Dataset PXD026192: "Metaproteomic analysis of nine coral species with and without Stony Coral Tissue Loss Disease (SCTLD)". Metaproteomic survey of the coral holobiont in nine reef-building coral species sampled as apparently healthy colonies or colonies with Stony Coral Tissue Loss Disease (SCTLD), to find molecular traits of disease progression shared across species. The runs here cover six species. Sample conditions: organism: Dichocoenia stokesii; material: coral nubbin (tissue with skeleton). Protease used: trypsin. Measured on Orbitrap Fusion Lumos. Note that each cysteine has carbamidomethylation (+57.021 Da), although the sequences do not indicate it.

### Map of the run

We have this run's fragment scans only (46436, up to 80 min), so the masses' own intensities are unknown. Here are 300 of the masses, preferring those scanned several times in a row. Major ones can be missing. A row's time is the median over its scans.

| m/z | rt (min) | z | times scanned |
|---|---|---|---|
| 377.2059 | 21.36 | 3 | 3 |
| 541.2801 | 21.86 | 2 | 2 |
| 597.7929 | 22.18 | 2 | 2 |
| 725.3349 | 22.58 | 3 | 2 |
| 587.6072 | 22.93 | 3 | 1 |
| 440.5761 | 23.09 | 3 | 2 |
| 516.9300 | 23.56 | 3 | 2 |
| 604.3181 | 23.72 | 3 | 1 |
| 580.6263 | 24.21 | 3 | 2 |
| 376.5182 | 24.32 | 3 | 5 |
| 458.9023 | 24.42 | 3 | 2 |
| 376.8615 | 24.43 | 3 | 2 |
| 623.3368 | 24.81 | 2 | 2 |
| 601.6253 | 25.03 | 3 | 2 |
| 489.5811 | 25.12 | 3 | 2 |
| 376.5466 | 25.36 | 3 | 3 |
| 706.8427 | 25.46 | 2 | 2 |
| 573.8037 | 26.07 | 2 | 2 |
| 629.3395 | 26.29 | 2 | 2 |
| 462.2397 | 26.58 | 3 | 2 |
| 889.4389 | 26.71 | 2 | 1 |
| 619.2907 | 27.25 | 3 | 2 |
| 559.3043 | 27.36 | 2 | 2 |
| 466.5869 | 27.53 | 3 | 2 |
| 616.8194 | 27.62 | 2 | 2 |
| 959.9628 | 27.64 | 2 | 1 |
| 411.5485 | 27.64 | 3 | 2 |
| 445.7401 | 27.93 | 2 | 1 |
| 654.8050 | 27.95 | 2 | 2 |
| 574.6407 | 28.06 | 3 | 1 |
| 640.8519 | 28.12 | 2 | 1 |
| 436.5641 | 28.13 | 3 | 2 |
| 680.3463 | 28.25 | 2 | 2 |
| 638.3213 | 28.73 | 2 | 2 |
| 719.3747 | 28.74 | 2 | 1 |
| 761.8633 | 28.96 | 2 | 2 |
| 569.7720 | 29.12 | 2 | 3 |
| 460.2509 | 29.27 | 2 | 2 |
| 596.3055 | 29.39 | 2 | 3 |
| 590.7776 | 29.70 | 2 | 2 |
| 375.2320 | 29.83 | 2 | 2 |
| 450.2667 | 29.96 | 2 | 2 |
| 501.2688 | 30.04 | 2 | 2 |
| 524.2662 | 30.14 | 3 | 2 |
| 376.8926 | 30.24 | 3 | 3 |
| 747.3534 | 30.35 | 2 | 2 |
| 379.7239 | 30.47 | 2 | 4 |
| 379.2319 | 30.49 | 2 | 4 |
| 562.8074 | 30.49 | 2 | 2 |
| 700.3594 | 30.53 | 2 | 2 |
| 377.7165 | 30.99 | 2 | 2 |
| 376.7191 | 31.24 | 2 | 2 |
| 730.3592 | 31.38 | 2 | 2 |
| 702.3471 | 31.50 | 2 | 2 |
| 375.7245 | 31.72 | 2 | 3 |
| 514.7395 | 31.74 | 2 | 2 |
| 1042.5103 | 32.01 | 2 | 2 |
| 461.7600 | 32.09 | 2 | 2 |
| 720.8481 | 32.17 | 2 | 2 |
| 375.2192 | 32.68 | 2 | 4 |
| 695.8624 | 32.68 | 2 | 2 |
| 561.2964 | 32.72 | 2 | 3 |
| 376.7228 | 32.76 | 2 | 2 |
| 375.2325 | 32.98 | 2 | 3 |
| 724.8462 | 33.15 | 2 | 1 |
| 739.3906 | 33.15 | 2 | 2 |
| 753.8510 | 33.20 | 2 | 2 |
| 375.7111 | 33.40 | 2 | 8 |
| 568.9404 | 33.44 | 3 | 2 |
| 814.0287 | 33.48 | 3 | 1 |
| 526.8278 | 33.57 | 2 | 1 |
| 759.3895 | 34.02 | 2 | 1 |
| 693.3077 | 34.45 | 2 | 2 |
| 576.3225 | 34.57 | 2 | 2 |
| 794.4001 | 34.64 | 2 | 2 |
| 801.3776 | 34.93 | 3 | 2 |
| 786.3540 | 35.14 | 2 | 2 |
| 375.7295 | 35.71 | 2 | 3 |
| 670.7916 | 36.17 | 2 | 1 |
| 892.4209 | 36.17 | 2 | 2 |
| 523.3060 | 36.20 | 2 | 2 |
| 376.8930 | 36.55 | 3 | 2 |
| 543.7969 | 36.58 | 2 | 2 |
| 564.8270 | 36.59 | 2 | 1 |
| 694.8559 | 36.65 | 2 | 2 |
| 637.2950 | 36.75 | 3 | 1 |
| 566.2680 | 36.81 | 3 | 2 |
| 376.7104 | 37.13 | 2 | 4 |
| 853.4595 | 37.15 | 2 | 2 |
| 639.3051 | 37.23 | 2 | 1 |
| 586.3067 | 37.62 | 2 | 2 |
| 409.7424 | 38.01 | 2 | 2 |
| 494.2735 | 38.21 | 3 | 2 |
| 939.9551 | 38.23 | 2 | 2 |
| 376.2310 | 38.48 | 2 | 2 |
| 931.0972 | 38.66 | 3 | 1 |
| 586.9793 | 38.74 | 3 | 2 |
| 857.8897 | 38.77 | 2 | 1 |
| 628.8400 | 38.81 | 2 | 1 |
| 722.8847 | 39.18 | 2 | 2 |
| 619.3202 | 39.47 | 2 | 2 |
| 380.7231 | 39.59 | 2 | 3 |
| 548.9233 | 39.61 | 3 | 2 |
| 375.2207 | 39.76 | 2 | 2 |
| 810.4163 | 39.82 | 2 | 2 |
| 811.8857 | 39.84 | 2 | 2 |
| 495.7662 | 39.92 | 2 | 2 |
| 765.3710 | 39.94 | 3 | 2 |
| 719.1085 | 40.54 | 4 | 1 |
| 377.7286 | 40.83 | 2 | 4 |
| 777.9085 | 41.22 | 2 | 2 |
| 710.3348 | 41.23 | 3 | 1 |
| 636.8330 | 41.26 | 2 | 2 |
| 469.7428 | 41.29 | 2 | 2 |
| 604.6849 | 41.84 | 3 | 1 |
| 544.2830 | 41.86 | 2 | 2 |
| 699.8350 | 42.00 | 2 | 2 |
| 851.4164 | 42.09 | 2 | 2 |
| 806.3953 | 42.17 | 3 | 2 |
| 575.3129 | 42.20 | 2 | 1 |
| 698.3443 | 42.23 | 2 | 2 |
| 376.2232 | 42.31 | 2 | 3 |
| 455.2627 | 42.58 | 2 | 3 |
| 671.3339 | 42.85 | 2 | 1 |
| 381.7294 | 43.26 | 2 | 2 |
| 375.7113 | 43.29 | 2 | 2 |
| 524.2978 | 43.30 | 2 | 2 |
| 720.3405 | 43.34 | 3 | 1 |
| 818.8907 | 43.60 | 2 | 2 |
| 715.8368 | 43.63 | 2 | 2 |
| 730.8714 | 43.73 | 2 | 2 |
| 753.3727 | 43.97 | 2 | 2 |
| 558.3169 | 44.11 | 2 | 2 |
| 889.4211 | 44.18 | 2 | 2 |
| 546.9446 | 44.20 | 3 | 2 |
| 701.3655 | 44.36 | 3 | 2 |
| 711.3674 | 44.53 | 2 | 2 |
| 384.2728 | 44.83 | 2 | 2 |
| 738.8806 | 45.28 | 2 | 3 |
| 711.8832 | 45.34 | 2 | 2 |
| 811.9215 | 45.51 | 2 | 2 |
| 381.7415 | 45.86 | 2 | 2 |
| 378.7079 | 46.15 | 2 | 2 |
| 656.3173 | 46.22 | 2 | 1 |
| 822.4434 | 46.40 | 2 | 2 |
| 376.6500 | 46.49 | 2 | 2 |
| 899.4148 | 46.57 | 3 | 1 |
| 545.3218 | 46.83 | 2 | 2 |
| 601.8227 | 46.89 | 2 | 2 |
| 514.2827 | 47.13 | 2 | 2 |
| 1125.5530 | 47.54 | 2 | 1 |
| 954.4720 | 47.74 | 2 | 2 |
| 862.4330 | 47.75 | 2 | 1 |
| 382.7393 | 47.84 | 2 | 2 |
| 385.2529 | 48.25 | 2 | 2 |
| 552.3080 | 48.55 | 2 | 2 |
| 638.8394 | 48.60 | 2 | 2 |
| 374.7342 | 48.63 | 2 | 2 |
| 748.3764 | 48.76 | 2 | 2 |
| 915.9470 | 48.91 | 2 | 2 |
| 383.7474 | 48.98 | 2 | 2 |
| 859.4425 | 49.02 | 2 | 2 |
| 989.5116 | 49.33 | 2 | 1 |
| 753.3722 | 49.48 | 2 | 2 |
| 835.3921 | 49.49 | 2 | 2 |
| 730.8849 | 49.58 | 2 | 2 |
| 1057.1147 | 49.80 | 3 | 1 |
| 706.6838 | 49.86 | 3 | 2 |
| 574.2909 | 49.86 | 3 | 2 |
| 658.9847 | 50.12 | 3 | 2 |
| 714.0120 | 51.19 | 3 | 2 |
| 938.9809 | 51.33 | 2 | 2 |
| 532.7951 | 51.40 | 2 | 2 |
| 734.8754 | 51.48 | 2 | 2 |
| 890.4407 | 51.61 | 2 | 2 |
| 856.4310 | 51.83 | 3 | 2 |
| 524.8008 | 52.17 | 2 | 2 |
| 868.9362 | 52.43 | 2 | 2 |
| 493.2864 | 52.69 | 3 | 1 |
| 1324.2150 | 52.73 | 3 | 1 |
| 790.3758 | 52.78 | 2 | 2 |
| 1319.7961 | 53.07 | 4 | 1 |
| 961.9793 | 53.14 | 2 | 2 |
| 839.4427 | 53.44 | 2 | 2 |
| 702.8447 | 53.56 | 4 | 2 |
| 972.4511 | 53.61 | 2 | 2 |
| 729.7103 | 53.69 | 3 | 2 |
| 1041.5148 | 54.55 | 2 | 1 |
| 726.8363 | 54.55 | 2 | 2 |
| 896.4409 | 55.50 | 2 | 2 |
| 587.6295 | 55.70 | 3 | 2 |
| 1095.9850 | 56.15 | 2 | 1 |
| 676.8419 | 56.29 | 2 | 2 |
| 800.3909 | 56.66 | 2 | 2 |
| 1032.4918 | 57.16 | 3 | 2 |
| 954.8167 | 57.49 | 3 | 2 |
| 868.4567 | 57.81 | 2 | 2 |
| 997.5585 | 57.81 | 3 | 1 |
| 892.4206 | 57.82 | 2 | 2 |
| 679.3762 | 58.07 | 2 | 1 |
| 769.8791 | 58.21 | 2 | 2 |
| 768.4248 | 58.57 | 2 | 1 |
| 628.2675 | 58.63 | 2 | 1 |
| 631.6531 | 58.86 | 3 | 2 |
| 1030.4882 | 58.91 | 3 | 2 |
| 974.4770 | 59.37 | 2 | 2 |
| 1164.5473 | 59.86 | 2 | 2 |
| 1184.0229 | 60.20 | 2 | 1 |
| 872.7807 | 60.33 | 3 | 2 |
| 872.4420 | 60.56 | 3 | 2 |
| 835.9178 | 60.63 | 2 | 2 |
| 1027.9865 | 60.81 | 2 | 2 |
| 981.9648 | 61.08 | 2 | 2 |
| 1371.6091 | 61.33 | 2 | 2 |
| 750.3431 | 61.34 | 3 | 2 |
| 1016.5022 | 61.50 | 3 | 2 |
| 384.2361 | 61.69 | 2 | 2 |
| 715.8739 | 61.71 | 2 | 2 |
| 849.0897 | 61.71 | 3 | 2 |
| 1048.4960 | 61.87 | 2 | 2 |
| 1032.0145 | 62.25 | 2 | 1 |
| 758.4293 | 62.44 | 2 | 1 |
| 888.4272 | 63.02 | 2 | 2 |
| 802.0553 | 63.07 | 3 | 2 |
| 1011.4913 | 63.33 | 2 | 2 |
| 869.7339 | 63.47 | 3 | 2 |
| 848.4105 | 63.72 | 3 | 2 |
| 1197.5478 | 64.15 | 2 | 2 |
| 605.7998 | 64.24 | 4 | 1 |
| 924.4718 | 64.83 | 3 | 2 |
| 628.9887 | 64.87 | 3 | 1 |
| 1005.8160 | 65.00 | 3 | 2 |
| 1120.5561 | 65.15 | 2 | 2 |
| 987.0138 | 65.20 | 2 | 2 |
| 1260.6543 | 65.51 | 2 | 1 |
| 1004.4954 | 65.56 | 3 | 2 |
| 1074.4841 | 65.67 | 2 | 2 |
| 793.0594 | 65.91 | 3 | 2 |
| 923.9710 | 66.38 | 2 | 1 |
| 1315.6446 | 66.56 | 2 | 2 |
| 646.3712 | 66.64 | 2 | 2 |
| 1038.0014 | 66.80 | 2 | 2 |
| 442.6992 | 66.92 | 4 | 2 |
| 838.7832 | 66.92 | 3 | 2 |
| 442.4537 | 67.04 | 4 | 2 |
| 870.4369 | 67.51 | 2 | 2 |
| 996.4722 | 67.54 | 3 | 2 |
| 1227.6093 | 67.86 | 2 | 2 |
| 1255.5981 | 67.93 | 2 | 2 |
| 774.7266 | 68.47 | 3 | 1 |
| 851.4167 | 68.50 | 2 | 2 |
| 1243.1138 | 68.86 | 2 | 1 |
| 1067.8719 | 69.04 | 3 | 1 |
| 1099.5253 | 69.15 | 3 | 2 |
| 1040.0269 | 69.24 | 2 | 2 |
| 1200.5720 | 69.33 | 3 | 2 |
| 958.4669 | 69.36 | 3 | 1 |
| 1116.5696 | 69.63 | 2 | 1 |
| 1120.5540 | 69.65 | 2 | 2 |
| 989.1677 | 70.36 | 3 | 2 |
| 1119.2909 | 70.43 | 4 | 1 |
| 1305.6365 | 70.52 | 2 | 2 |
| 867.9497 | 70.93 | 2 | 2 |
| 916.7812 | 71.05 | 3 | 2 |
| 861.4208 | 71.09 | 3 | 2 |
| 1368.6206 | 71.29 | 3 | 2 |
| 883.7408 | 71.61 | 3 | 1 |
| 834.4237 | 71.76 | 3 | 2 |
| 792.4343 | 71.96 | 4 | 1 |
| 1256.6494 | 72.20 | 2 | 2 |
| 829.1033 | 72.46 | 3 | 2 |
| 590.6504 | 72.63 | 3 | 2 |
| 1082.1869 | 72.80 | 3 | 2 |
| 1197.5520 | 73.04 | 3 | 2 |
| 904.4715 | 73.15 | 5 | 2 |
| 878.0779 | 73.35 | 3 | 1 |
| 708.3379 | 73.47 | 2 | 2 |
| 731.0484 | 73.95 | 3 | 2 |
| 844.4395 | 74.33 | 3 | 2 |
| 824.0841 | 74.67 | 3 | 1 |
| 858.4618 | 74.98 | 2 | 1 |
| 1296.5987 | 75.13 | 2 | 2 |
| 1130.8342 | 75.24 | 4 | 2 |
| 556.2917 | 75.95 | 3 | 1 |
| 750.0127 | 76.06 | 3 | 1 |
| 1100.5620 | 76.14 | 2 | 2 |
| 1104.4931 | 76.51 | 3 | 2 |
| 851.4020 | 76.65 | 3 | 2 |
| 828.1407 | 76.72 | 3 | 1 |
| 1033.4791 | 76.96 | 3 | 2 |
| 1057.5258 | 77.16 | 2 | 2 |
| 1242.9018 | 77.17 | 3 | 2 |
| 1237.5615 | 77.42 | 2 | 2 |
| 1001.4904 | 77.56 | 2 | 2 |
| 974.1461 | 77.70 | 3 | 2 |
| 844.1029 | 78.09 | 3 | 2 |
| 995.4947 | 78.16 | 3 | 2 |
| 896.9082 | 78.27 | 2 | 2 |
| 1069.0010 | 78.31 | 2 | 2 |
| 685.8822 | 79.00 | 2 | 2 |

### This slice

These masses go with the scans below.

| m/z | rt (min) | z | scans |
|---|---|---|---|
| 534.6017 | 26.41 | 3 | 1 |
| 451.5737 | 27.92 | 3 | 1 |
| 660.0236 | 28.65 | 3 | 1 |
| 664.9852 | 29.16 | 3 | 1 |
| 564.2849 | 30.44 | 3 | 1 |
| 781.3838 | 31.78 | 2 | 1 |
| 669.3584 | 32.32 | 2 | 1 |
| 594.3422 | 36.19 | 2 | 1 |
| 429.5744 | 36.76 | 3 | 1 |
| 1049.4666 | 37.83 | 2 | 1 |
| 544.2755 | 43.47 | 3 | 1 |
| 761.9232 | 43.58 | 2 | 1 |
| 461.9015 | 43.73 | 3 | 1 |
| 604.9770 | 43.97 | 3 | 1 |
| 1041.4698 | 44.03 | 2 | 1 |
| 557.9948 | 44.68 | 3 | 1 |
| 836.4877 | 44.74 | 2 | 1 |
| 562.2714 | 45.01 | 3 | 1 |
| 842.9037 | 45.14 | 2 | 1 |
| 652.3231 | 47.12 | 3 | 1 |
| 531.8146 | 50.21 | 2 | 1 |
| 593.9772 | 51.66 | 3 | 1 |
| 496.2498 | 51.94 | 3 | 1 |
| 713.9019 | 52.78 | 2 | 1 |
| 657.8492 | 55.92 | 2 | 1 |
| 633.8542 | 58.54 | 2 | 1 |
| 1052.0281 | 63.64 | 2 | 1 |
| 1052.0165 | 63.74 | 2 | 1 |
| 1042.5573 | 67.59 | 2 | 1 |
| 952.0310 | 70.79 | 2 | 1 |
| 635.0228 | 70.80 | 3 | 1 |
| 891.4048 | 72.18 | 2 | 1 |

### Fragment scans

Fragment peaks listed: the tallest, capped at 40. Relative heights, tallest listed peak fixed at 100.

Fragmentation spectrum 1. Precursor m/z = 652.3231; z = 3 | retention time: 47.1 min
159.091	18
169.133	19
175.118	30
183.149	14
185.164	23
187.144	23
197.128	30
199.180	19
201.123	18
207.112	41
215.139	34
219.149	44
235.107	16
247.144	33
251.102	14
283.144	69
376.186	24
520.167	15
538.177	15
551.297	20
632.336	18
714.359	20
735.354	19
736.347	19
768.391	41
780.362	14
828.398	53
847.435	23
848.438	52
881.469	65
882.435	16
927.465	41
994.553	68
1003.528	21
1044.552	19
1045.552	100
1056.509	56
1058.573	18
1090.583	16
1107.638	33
First choice: FYN(+0.98)GDSYIILNTYKDK
P(correct): 60%
Next best: FYNGDSYIILNTYKDK selected as M+1 (30%); something unlisted (10%)
Interpreted peaks, taking the likeliest candidate:
283.14,a2
376.19,y6-NH3²⁺
768.39,y6
881.47,y7
994.55,y8
1107.64,y9

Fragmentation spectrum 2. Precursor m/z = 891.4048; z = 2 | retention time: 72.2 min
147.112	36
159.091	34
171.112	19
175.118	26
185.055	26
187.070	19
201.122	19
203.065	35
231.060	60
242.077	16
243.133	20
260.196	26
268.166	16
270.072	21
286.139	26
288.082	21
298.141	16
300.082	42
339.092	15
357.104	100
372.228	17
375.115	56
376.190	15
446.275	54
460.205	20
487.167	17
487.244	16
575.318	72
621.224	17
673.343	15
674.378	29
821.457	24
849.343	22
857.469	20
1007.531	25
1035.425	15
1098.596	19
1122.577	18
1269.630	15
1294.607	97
First choice: DDSGIGDDWFVEWIK
P(correct): 99%
Interpreted peaks:
147.11,y1
159.09,immonium W
171.11,GI internal
203.07,a2
231.06,b2
260.20,y2
286.14,IGD internal
288.08,GDD internal
300.08,b3-H2O
357.10,b4-H2O
375.12,b4
446.28,y3
575.32,y4
674.38,y5
821.46,y6
1007.53,y7
1294.61,y10

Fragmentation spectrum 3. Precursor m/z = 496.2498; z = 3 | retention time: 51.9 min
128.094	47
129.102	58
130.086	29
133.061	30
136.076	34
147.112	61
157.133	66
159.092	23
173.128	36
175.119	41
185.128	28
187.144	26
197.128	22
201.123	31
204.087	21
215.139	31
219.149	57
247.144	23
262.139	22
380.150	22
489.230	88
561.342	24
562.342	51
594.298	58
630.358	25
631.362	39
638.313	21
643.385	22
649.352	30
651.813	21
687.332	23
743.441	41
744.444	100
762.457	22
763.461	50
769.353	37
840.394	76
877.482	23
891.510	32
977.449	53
First choice: LADPLHAMASAFDK
P(correct): 99%
Interpreted peaks:
129.10,y1-H2O
130.09,y1-NH3
147.11,y1
157.13,a2
185.13,b2
262.14,y2
489.23,y9²⁺
594.30,y11²⁺
638.31,y6
651.81,y12²⁺
687.33,y13²⁺
769.35,y7
840.39,y8
977.45,y9

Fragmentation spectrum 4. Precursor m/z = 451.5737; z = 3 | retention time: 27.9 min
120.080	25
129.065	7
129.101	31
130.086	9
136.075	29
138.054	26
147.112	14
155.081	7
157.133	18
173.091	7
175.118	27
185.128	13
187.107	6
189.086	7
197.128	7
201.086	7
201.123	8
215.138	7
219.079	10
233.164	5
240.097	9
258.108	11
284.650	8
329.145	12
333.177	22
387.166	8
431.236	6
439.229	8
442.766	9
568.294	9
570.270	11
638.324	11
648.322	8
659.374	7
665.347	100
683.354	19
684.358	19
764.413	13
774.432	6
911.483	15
First choice: IAEQFVPHQQR
P(correct): 99%
Interpreted peaks:
120.08,immonium F
157.13,a2
173.09,AE-CO internal
175.12,y1
185.13,b2
197.13,VP internal
201.09,AE internal
240.10,EQ-H2O internal
258.11,EQ internal
284.65,y4²⁺
329.15,AEQ internal
333.18,y5²⁺
431.24,y3
568.29,y4
648.32,y5-NH3
665.35,y5
764.41,y6
911.48,y7

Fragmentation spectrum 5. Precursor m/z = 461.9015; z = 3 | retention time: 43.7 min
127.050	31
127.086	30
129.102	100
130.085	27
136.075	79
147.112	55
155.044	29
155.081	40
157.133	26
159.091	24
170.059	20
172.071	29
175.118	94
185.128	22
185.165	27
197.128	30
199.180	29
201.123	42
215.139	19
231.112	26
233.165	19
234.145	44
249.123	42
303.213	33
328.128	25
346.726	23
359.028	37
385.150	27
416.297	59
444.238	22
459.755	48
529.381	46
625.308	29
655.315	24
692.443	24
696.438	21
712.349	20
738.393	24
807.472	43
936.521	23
First choice: GNEFEDYLLKR
P(correct): 99%
Interpreted peaks:
136.08,immonium Y
155.04,b2-NH3
172.07,b2
175.12,y1
303.21,y2
346.73,y5²⁺
416.30,y3
459.76,y7-H2O²⁺
529.38,y4
692.44,y5
807.47,y6
936.52,y7

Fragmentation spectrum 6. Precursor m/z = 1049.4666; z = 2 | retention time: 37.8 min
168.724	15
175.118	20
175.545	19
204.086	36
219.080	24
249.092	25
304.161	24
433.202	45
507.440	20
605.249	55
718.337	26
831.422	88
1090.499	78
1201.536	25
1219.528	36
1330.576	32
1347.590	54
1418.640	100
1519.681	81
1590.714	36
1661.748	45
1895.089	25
First choice: TSTM(+15.99)AATAQEGSDLLGDEER
P(correct): 99%
Interpreted peaks:
175.12,y1
219.08,M(+15.99)A internal
304.16,y2
433.20,y3
605.25,y5
718.34,y6
831.42,y7
1090.50,y10
1201.54,y11-H2O
1219.53,y11
1330.58,y12-NH3
1347.59,y12
1418.64,y13
1519.68,y14
1590.71,y15
1661.75,y16

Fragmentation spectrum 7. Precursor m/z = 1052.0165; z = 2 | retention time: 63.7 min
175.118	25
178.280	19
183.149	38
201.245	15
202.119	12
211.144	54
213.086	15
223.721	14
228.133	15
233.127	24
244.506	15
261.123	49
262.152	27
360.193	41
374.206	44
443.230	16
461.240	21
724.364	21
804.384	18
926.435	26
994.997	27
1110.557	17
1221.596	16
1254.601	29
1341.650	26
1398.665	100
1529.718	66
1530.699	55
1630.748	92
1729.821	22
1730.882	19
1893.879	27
First choice: LPYVTMGSGSLAAMSVFESR
P(correct): 99%
Interpreted peaks:
175.12,y1
183.15,a2
211.14,b2
233.13,PY-CO internal
261.12,PY internal
262.15,y2
360.19,PYV internal
374.21,b3
461.24,PYVT internal
724.36,y6
926.44,y8
1110.56,y10
1254.60,y12
1341.65,y13
1398.67,y14
1529.72,y15
1630.75,y16
1729.82,y17

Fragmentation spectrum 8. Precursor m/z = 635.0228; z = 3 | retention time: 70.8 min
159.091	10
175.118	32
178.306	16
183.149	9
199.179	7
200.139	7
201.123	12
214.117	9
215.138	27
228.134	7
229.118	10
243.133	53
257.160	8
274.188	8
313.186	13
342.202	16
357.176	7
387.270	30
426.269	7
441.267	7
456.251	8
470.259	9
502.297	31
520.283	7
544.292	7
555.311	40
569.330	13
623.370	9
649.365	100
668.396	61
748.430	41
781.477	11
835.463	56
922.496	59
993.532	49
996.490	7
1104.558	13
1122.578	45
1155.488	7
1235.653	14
First choice: IEVVNILEASSVFDIVR
P(correct): 99%
Interpreted peaks:
175.12,y1
200.14,NI-CO internal
201.12,EV-CO internal
214.12,VN internal
215.14,a2
228.13,NI internal
229.12,EV internal
243.13,b2
257.16,y2-NH3
274.19,y2
313.19,VVN internal
342.20,b3
387.27,y3
426.27,VVNI internal
441.27,b4
470.26,NILE internal
502.30,y4
555.31,b5
649.37,y5
668.40,b6
748.43,y6
781.48,b7
835.46,y7
922.50,y8
993.53,y9
1104.56,y10-H2O
1122.58,y10
1235.65,y11

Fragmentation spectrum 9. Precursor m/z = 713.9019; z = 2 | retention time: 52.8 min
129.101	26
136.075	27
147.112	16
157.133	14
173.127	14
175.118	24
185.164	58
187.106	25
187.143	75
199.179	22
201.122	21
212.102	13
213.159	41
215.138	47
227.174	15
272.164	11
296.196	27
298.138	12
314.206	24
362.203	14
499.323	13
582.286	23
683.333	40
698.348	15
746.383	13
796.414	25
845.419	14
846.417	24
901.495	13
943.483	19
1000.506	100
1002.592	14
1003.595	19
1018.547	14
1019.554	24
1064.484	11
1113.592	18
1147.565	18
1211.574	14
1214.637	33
First choice: LVTIGFITGYQSK
P(correct): 99%
Interpreted peaks:
129.10,y1-H2O
136.08,immonium Y
147.11,y1
173.13,VT-CO internal
185.16,a2
187.14,TI-CO internal
201.12,VT internal
213.16,b2
215.14,TI internal
296.20,b3-H2O
314.21,b3
362.20,y3
582.29,y5
683.33,y6
796.41,y7
943.48,y8
1000.51,y9
1113.59,y10
1214.64,y11

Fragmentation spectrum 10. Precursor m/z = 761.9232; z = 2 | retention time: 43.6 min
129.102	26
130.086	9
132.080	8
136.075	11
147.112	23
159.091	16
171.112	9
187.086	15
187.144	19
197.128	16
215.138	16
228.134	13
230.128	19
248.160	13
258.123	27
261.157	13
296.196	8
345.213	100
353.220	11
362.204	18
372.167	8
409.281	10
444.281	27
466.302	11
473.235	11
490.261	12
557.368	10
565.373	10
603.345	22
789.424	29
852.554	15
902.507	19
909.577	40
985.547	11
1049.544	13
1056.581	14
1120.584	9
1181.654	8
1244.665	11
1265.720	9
First choice: AWNNQGPVVIVPTK
P(correct): 99%
Interpreted peaks:
129.10,y1-H2O
130.09,y1-NH3
147.11,y1
159.09,immonium W
197.13,PV internal
230.13,a2
248.16,y2
258.12,b2
296.20,PVV internal
345.21,y3
353.22,GPVV internal
372.17,b3
409.28,PVVI internal
444.28,y4
557.37,y5
852.55,y8
909.58,y9
1265.72,y12

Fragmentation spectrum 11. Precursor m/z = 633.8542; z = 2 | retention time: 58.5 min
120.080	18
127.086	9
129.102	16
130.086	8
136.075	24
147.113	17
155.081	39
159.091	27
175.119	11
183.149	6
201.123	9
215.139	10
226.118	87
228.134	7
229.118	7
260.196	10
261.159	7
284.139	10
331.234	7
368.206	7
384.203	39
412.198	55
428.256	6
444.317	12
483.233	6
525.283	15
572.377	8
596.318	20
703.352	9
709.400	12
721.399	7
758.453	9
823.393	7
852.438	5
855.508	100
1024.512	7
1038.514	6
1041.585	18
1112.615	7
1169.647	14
First choice: PGAWPWQIALK
P(correct): 99%
Interpreted peaks:
127.09,a2
129.10,y1-H2O
130.09,y1-NH3
147.11,y1
155.08,b2
159.09,immonium W
226.12,b3
260.20,y2
284.14,WP internal
331.23,y3
384.20,a4
412.20,b4
428.26,y7²⁺
444.32,y4
525.28,PWQI internal
572.38,y5
596.32,PWQIA internal
709.40,PWQIAL internal
758.45,y6
823.39,b7
855.51,y7
1041.59,y8
1112.62,y9
1169.65,y10

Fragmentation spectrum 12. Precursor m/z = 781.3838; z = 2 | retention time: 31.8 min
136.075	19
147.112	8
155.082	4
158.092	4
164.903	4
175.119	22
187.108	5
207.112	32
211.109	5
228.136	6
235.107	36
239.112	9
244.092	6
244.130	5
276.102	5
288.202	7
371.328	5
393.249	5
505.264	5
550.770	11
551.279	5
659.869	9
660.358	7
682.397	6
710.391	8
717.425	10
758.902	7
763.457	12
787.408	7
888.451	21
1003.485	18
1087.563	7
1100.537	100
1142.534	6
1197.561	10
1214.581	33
First choice: AYLNPDTNQQEIR
P(correct): 99%
Interpreted peaks:
136.08,immonium Y
158.09,y1-NH3
175.12,y1
207.11,a2
228.14,LN internal
235.11,b2
288.20,y2
550.77,y9²⁺
787.41,y6
888.45,y7
1003.49,y8
1100.54,y9
1197.56,y10-NH3
1214.58,y10

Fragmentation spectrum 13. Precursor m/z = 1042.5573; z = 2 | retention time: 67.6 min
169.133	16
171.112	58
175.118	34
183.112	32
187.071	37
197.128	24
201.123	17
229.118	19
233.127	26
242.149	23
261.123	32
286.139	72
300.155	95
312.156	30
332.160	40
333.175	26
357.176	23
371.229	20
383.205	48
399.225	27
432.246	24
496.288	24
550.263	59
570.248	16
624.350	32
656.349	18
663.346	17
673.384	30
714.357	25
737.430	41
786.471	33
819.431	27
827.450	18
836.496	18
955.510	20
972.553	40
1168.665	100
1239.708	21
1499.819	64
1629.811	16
First choice: LGEVADPYAPVWIQLVGEK
P(correct): 99%
Interpreted peaks:
169.13,PV-CO internal
171.11,b2
187.07,GE internal
197.13,PV internal
201.12,EV-CO internal
229.12,EV internal
233.13,PY-CO internal
242.15,IQ internal
261.12,PY internal
286.14,GEV internal
300.16,b3
332.16,PYA internal
333.18,y3
357.18,GEVA internal
371.23,a4
383.21,PVW internal
399.23,b4
432.25,y4
496.29,PVWI internal
624.35,PVWIQ internal
656.35,y6-NH3
673.38,y6
714.36,PYAPVW internal
737.43,PVWIQL internal
786.47,y7
955.51,y8-NH3
972.55,y8
1168.67,y10
1239.71,y11
1499.82,y13

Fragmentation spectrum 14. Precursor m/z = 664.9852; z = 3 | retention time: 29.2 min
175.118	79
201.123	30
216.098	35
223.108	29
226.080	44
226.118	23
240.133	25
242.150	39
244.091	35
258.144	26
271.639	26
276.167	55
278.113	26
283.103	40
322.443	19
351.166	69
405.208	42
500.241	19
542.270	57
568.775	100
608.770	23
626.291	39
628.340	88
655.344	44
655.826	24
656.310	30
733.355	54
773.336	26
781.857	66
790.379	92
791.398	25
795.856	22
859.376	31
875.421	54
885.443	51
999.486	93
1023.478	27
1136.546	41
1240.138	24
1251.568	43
First choice: ENGLNTLDHNTELHETR
P(correct): 99%
Interpreted peaks:
175.12,y1
216.10,a2
226.08,b2-H2O
244.09,b2
271.64,y4²⁺
276.17,y2
283.10,b3-H2O
405.21,y3
500.24,y8²⁺
542.27,y4
568.78,y9²⁺
626.29,y10²⁺
655.34,y5
733.36,y12²⁺
781.86,y13-NH3²⁺
790.38,y13²⁺
859.38,b15²⁺
875.42,y15²⁺
885.44,y7
999.49,y8
1136.55,y9
1251.57,y10

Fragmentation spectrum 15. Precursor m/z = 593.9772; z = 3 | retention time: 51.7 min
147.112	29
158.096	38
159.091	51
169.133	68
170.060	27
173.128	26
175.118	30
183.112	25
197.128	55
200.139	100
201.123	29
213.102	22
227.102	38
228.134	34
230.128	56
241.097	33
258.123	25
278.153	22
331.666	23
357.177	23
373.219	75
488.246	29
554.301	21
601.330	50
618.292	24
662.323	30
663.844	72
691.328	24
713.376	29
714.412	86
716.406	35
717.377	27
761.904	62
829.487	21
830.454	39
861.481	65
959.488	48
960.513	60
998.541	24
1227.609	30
First choice: no reliable match

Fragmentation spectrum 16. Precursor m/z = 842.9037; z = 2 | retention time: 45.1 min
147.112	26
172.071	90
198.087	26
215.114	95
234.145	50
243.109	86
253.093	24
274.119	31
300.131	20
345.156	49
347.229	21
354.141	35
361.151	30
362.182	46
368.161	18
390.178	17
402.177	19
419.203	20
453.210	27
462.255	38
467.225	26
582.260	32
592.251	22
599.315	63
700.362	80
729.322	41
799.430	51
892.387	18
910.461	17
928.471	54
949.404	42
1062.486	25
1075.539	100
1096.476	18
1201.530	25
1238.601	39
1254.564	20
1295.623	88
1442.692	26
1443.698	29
First choice: GGGAFGYFEVTHDISK
P(correct): 90%
Interpreted peaks:
147.11,y1
172.07,b3
215.11,a4
234.15,y2
243.11,b4
253.09,HD internal
347.23,y3
354.14,THD internal
362.18,a5
368.16,FGY internal
390.18,b5
453.21,VTHD internal
462.26,y4
467.23,EVTH internal
592.25,b7-H2O
599.32,y5
700.36,y6
799.43,y7
910.46,y8-H2O
928.47,y8
1075.54,y9
1238.60,y10
1295.62,y11
1442.69,y12
1443.70,y12+i

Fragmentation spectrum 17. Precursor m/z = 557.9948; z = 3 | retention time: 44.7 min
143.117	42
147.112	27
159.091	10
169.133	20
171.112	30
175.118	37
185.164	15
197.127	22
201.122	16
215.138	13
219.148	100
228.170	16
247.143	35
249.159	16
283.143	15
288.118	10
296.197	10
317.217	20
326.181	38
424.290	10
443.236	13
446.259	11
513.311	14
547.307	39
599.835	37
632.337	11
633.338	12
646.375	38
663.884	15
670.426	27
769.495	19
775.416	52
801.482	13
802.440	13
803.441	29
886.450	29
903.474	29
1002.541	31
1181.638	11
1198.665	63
First choice: FVVKPVVQEVTEGIK
P(correct): 99%
Interpreted peaks:
143.12,GI-CO internal
147.11,y1
169.13,PV-CO internal
171.11,GI internal
197.13,PV internal
201.12,VT internal
219.15,a2
228.17,VK internal
247.14,b2
288.12,TEG internal
296.20,PVV internal
317.22,y3
424.29,VVKP internal
443.24,y8-H2O²⁺
446.26,y4
547.31,y5
599.84,y11²⁺
646.38,y6
663.88,y12²⁺
670.43,b6
769.50,b7
775.42,y7
886.45,y8-NH3
903.47,y8
1002.54,y9
1181.64,y11-NH3
1198.67,y11

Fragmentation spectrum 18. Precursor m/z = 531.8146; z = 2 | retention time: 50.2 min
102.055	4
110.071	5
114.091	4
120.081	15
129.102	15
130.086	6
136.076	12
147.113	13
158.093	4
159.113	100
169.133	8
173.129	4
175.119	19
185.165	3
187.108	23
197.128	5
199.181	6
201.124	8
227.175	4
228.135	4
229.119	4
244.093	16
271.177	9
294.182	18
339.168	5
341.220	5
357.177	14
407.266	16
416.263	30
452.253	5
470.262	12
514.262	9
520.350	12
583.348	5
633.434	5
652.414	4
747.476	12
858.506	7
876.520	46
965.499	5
First choice: SVENILLFK
P(correct): 99%
Interpreted peaks:
102.06,immonium E
120.08,immonium F
129.10,y1-H2O
130.09,y1-NH3
147.11,y1
159.11,a2
187.11,b2
199.18,IL-CO internal
201.12,VE-CO internal
227.18,IL internal
228.14,NI internal
229.12,VE internal
244.09,EN internal
294.18,y2
339.17,ENI-H2O internal
341.22,NIL internal
357.18,ENI internal
407.27,y3
470.26,ENIL internal
520.35,y4
633.43,y5
747.48,y6
858.51,y7-H2O
876.52,y7

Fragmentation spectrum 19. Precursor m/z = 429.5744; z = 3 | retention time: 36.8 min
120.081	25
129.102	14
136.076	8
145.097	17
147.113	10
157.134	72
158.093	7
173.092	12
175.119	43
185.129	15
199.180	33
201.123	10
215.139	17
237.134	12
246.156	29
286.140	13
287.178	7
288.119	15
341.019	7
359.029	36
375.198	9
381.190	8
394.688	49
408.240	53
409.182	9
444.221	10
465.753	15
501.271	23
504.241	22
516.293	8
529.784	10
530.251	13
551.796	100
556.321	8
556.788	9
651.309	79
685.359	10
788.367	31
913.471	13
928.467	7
First choice: AITADLEELRR
P(correct): 99%
Interpreted peaks:
145.10,TA-CO internal
157.13,a2
158.09,y1-NH3
173.09,TA internal
175.12,y1
185.13,b2
215.14,IT internal
287.18,y4²⁺
288.12,TAD internal
408.24,y6²⁺
465.75,y7²⁺
501.27,y8²⁺
551.80,y9²⁺
556.32,y4-NH3
685.36,y5-NH3
913.47,y7-NH3

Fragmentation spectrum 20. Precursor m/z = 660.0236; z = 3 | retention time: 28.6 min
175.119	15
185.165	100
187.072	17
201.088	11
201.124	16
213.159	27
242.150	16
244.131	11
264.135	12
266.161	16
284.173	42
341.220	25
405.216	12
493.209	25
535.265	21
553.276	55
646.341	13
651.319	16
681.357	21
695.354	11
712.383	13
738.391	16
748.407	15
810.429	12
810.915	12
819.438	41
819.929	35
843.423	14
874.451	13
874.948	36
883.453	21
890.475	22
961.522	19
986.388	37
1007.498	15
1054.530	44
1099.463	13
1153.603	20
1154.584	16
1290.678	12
First choice: VIQYLAHVSGQTKPGDHK
P(correct): 90%
Interpreted peaks:
185.17,a2
213.16,b2
242.15,IQ internal
244.13,VSG internal
266.16,y2-H2O
284.17,y2
341.22,b3
405.22,IQY internal
535.27,y5-H2O
553.28,y5
681.36,y6
810.43,y15-H2O²⁺
810.92,y15-NH3²⁺
819.44,y15²⁺
874.45,y16-H2O²⁺
874.95,y16-NH3²⁺
883.45,y16²⁺
1054.53,y10
1153.60,y11
1290.68,y12

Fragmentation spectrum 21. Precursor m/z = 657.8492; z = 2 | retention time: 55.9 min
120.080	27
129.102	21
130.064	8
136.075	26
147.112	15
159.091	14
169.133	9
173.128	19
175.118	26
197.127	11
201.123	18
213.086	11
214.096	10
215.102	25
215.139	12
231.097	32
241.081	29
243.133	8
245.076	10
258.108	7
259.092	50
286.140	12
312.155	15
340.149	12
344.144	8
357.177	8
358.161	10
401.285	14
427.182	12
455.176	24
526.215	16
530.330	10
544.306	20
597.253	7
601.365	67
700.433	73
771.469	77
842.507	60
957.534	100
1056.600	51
First choice: EEVDAAVAELLR
P(correct): 99%
Interpreted peaks:
175.12,y1
215.10,VD internal
215.14,EL-CO internal
231.10,a2
241.08,b2-H2O
243.13,EL internal
258.11,DAA internal
259.09,b2
286.14,VDA internal
340.15,b3-H2O
344.14,EVD internal
357.18,VDAA internal
358.16,b3
401.29,y3
455.18,b4-H2O
526.22,b5-H2O
530.33,y4
597.25,b6-H2O
601.37,y5
700.43,y6
771.47,y7
842.51,y8
957.53,y9
1056.60,y10

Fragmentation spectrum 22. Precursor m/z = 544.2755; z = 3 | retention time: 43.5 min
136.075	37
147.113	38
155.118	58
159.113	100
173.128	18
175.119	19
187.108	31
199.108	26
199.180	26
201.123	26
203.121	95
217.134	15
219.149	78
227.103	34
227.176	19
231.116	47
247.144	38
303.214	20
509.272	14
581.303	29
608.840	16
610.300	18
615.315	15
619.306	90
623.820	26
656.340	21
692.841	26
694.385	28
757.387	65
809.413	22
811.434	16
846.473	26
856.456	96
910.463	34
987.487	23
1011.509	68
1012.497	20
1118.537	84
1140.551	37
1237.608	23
First choice: VFFPETTDIYDRK
P(correct): 99%
Interpreted peaks:
136.08,immonium Y
147.11,y1
219.15,a2
247.14,b2
303.21,y2
581.30,y4
610.30,y10-H2O²⁺
619.31,y10²⁺
692.84,y11²⁺
694.39,y5
809.41,y6
910.46,y7
1011.51,y8
1140.55,y9
1237.61,y10

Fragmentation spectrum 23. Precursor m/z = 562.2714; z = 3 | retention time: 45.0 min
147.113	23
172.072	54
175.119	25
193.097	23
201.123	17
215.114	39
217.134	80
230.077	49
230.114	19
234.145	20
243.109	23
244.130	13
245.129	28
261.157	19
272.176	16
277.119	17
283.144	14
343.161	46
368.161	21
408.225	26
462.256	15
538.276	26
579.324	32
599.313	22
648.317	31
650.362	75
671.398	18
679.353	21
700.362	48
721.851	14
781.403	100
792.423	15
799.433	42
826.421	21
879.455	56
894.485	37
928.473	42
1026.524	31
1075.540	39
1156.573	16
Same neutral mass as scan 16, in a different charge state and at about the same time. Recurring here: scan 16's y1, y2, y4, y5, y6, y7, y8 and y9.
First choice: GGGAFGYFEVTHDISK
P(correct): 85%
Next best: something unlisted (15%)
Interpreted peaks:
147.11,y1
172.07,b3
215.11,a4
234.15,y2
243.11,b4
368.16,FGY internal
462.26,y4
538.28,y9²⁺
599.31,y5
648.32,y11²⁺
700.36,y6
721.85,y12²⁺
799.43,y7
928.47,y8
1075.54,y9

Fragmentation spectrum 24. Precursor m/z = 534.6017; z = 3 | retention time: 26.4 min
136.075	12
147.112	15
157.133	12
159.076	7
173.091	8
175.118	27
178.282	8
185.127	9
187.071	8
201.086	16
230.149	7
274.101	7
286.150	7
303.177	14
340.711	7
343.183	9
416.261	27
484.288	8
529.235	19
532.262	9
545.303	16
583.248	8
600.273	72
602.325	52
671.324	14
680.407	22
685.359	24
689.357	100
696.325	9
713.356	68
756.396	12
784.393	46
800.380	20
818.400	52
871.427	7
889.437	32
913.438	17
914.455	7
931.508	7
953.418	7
First choice: QRDD(+14.02)ALAESGELQR
P(correct): 35%
Next best: QRD(+14.02)DALAESGELQR (35%); QR(+14.02)DDALAESGELQR (15%)
Interpreted peaks, taking the likeliest candidate:
157.13,AL-CO internal
159.08,GE-CO internal
173.09,D(+14.02)A-CO internal
175.12,y1
185.13,AL internal
187.07,GE internal
201.09,D(+14.02)A internal
274.10,ESG internal
286.15,y2-NH3
303.18,y2
416.26,y3
529.24,b4
545.30,y4
583.25,b5-NH3
600.27,b5
602.33,y5
685.36,a6
689.36,y6
696.33,b6-NH3
713.36,b6
756.40,a7
784.39,b7
818.40,y7
871.43,y8-H2O
889.44,y8
913.44,b8

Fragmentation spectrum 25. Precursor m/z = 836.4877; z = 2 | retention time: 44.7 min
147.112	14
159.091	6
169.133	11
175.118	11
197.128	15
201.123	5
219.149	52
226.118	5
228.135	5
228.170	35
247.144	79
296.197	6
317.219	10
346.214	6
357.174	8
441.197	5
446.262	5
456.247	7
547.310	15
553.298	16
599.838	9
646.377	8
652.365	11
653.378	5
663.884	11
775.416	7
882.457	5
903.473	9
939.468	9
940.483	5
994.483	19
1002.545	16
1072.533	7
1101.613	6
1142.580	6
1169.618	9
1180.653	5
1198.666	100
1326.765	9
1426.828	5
The same neutral mass as scan 17, in a different charge state and at about the same time. Recurring here: scan 17's y5, y6, y7, y8, y9, y11, y11²⁺ and y12²⁺.
First choice: FVVKPVVQEVTEGIK
P(correct): 99%
Interpreted peaks:
147.11,y1
169.13,PV-CO internal
197.13,PV internal
201.12,VT internal
219.15,a2
228.14,VQ internal
228.17,VK internal
247.14,b2
296.20,PVV internal
317.22,y3
346.21,b3
357.17,VQE internal
446.26,y4
456.25,VVQE internal
547.31,y5
553.30,PVVQE internal
599.84,y11²⁺
646.38,y6
652.37,PVVQEV internal
663.88,y12²⁺
775.42,y7
903.47,y8
1002.55,y9
1101.61,y10
1180.65,y11-H2O
1198.67,y11
1326.77,y12

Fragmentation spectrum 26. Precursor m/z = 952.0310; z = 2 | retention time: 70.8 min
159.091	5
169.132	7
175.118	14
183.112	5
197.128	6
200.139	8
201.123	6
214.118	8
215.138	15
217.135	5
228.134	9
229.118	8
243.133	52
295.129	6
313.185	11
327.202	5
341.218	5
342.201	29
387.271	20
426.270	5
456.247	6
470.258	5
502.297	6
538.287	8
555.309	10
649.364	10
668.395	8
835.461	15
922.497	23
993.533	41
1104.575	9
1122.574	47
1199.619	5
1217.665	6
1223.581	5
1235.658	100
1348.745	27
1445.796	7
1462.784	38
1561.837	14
Same neutral mass as scan 8, in a different charge state and at about the same time. The peaks in common include that scan's y3, y4, y5, y7, y8, y9, y10 and y11.
First choice: IEVVNILEASSVFDIVR
P(correct): 99%
Interpreted peaks:
175.12,y1
200.14,NI-CO internal
201.12,EV-CO internal
214.12,VN internal
215.14,a2
228.13,NI internal
229.12,EV internal
243.13,b2
313.19,VVN internal
327.20,VNI internal
341.22,NIL internal
342.20,b3
387.27,y3
426.27,VVNI internal
470.26,NILE internal
502.30,y4
538.29,b5-NH3
555.31,b5
649.36,y5
668.40,b6
835.46,y7
922.50,y8
993.53,y9
1122.57,y10
1235.66,y11
1348.75,y12
1462.78,y13

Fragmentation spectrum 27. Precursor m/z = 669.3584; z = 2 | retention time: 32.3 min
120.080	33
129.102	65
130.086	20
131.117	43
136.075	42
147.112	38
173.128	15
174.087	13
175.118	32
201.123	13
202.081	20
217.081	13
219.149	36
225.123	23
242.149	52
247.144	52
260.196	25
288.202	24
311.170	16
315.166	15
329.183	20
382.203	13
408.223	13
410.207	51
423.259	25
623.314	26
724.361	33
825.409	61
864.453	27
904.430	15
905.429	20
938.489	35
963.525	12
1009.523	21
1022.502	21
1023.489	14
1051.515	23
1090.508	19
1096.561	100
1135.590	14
First choice: LQSALTTSQNFK
P(correct): 99%
Interpreted peaks:
120.08,immonium F
129.10,y1-H2O
130.09,y1-NH3
147.11,y1
225.12,b2-NH3
242.15,b2
311.17,b3-H2O
329.18,b3
408.22,y3
623.31,y5
724.36,y6
825.41,y7
938.49,y8
1009.52,y9
1096.56,y10

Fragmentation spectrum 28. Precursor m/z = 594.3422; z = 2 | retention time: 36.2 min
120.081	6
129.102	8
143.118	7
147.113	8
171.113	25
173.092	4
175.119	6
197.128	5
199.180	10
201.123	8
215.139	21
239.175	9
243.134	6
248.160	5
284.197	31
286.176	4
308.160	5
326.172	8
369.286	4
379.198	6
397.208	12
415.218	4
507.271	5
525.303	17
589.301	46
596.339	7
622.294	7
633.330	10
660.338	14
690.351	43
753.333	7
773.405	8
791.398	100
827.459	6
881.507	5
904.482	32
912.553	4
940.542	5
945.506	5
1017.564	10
First choice: VALITGGSSGIGR
P(correct): 99%
Interpreted peaks:
143.12,a2
171.11,b2
175.12,y1
197.13,IT-H2O internal
215.14,IT internal
284.20,b3
308.16,y7-H2O²⁺
633.33,y7
690.35,y8
791.40,y9
904.48,y10
1017.56,y11
Apparently also in the isolation window: EITALAPPTM(+15.99)K (2+), giving y1 147.11, b2 243.13, b4 415.22, y5 589.30, y6 660.34, y9 945.51

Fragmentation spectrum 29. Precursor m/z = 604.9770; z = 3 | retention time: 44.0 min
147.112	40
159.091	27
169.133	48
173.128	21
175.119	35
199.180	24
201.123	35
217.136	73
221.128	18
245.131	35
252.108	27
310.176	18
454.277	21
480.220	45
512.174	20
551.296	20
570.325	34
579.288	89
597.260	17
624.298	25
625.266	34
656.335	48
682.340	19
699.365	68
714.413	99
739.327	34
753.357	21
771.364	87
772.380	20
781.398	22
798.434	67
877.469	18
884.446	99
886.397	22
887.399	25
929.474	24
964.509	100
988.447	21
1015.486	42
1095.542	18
First choice: DLKLDNVMLDSDGHIK
P(correct): 90%
Interpreted peaks:
147.11,y1
201.12,a2
217.14,ML-CO internal
245.13,ML internal
454.28,y4
551.30,y5-H2O
656.34,y6
682.34,b6-NH3
699.37,b6
753.36,y7-H2O
771.36,y7
798.43,b7
884.45,y8
929.47,b8
1015.49,y9

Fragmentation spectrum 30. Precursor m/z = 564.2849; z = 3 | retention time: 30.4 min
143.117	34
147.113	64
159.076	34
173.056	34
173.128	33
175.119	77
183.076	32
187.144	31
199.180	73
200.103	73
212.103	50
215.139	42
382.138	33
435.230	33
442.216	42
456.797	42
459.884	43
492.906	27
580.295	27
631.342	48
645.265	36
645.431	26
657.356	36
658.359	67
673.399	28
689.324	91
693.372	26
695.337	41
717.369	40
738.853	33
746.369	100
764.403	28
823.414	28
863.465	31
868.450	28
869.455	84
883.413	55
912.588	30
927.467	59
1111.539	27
First choice: no confident match

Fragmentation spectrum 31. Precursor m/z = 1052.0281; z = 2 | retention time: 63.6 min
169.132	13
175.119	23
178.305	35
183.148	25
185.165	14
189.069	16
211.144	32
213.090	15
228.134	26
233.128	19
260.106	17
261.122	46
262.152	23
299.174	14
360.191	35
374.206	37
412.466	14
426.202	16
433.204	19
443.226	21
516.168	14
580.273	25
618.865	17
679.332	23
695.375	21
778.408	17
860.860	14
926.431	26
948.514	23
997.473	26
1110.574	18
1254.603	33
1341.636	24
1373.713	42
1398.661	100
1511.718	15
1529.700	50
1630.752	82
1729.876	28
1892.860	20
Same precursor as scan 7 and at about the same time. The peaks in common include that scan's y2, y8, y10, y12, y13, y14, y15 and y16.
First choice: LPYVTMGSGSLAAMSVFESR
P(correct): 90%
Interpreted peaks:
175.12,y1
183.15,a2
189.07,MG internal
211.14,b2
233.13,PY-CO internal
261.12,PY internal
262.15,y2
360.19,PYV internal
374.21,b3
926.43,y8
997.47,y9
1110.57,y10
1254.60,y12
1341.64,y13
1398.66,y14
1511.72,y15-H2O
1529.70,y15
1630.75,y16
1892.86,y18

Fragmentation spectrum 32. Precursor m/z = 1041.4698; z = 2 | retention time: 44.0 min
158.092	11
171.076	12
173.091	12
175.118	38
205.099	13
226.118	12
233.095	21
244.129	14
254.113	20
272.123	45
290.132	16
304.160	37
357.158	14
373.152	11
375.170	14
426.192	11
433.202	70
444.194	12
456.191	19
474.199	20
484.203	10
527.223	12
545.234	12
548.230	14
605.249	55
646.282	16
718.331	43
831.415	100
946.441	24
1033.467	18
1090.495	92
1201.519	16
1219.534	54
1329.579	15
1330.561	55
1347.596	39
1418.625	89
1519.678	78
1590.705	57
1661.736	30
Relative to scan 6, the neutral mass is about 15.99 Da lighter. The peaks in common include that scan's y7, y10, y11, y12, y13, y14, y15 and y16.
First choice: TSTMAATAQEGSDLLGDEER
P(correct): 99%
Interpreted peaks:
158.09,y1-NH3
171.08,b2-H2O
173.09,AT internal
175.12,y1
205.10,TM-CO internal
226.12,AAT-H2O internal
233.10,TM internal
244.13,AAT internal
272.12,b3-H2O
290.13,b3
304.16,y2
375.17,TMAA internal
433.20,y3
474.20,b5-H2O
545.23,b6-H2O
548.23,y4
605.25,y5
646.28,b7-H2O
718.33,y6
831.42,y7
946.44,y8
1033.47,y9
1090.50,y10
1201.52,y11-H2O
1219.53,y11
1329.58,y12-H2O
1330.56,y12-NH3
1347.60,y12
1418.63,y13
1519.68,y14
1590.71,y15
1661.74,y16

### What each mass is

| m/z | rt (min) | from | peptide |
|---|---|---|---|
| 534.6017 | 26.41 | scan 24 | QRDD(+14.02)ALAESGELQR (site uncertain) |
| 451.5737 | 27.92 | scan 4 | IAEQFVPHQQR |
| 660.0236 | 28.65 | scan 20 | VIQYLAHVSGQTKPGDHK |
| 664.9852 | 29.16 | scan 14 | ENGLNTLDHNTELHETR |
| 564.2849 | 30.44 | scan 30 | not assigned |
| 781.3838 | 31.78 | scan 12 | AYLNPDTNQQEIR |
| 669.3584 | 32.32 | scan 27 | LQSALTTSQNFK |
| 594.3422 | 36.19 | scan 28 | VALITGGSSGIGR |
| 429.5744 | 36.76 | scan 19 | AITADLEELRR |
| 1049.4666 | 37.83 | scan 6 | TSTM(+15.99)AATAQEGSDLLGDEER |
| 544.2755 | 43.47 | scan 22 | VFFPETTDIYDRK |
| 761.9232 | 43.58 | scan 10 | AWNNQGPVVIVPTK |
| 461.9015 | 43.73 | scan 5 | GNEFEDYLLKR |
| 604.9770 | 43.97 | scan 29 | DLKLDNVMLDSDGHIK |
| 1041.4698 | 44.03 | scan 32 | TSTMAATAQEGSDLLGDEER |
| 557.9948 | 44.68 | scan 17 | FVVKPVVQEVTEGIK |
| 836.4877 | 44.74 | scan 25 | FVVKPVVQEVTEGIK |
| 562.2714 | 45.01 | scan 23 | GGGAFGYFEVTHDISK |
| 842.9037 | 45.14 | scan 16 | GGGAFGYFEVTHDISK |
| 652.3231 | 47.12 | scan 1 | FYN(+0.98)GDSYIILNTYKDK (uncertain) |
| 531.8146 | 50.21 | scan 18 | SVENILLFK |
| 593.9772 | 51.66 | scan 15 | not assigned |
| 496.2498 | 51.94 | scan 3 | LADPLHAMASAFDK |
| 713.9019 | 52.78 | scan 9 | LVTIGFITGYQSK |
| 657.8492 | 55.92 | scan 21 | EEVDAAVAELLR |
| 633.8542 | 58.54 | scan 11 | PGAWPWQIALK |
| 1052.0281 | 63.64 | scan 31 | LPYVTMGSGSLAAMSVFESR |
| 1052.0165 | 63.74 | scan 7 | LPYVTMGSGSLAAMSVFESR |
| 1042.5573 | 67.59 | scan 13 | LGEVADPYAPVWIQLVGEK |
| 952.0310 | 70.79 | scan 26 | IEVVNILEASSVFDIVR |
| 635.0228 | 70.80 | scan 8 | IEVVNILEASSVFDIVR |
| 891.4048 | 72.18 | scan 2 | DDSGIGDDWFVEWIK |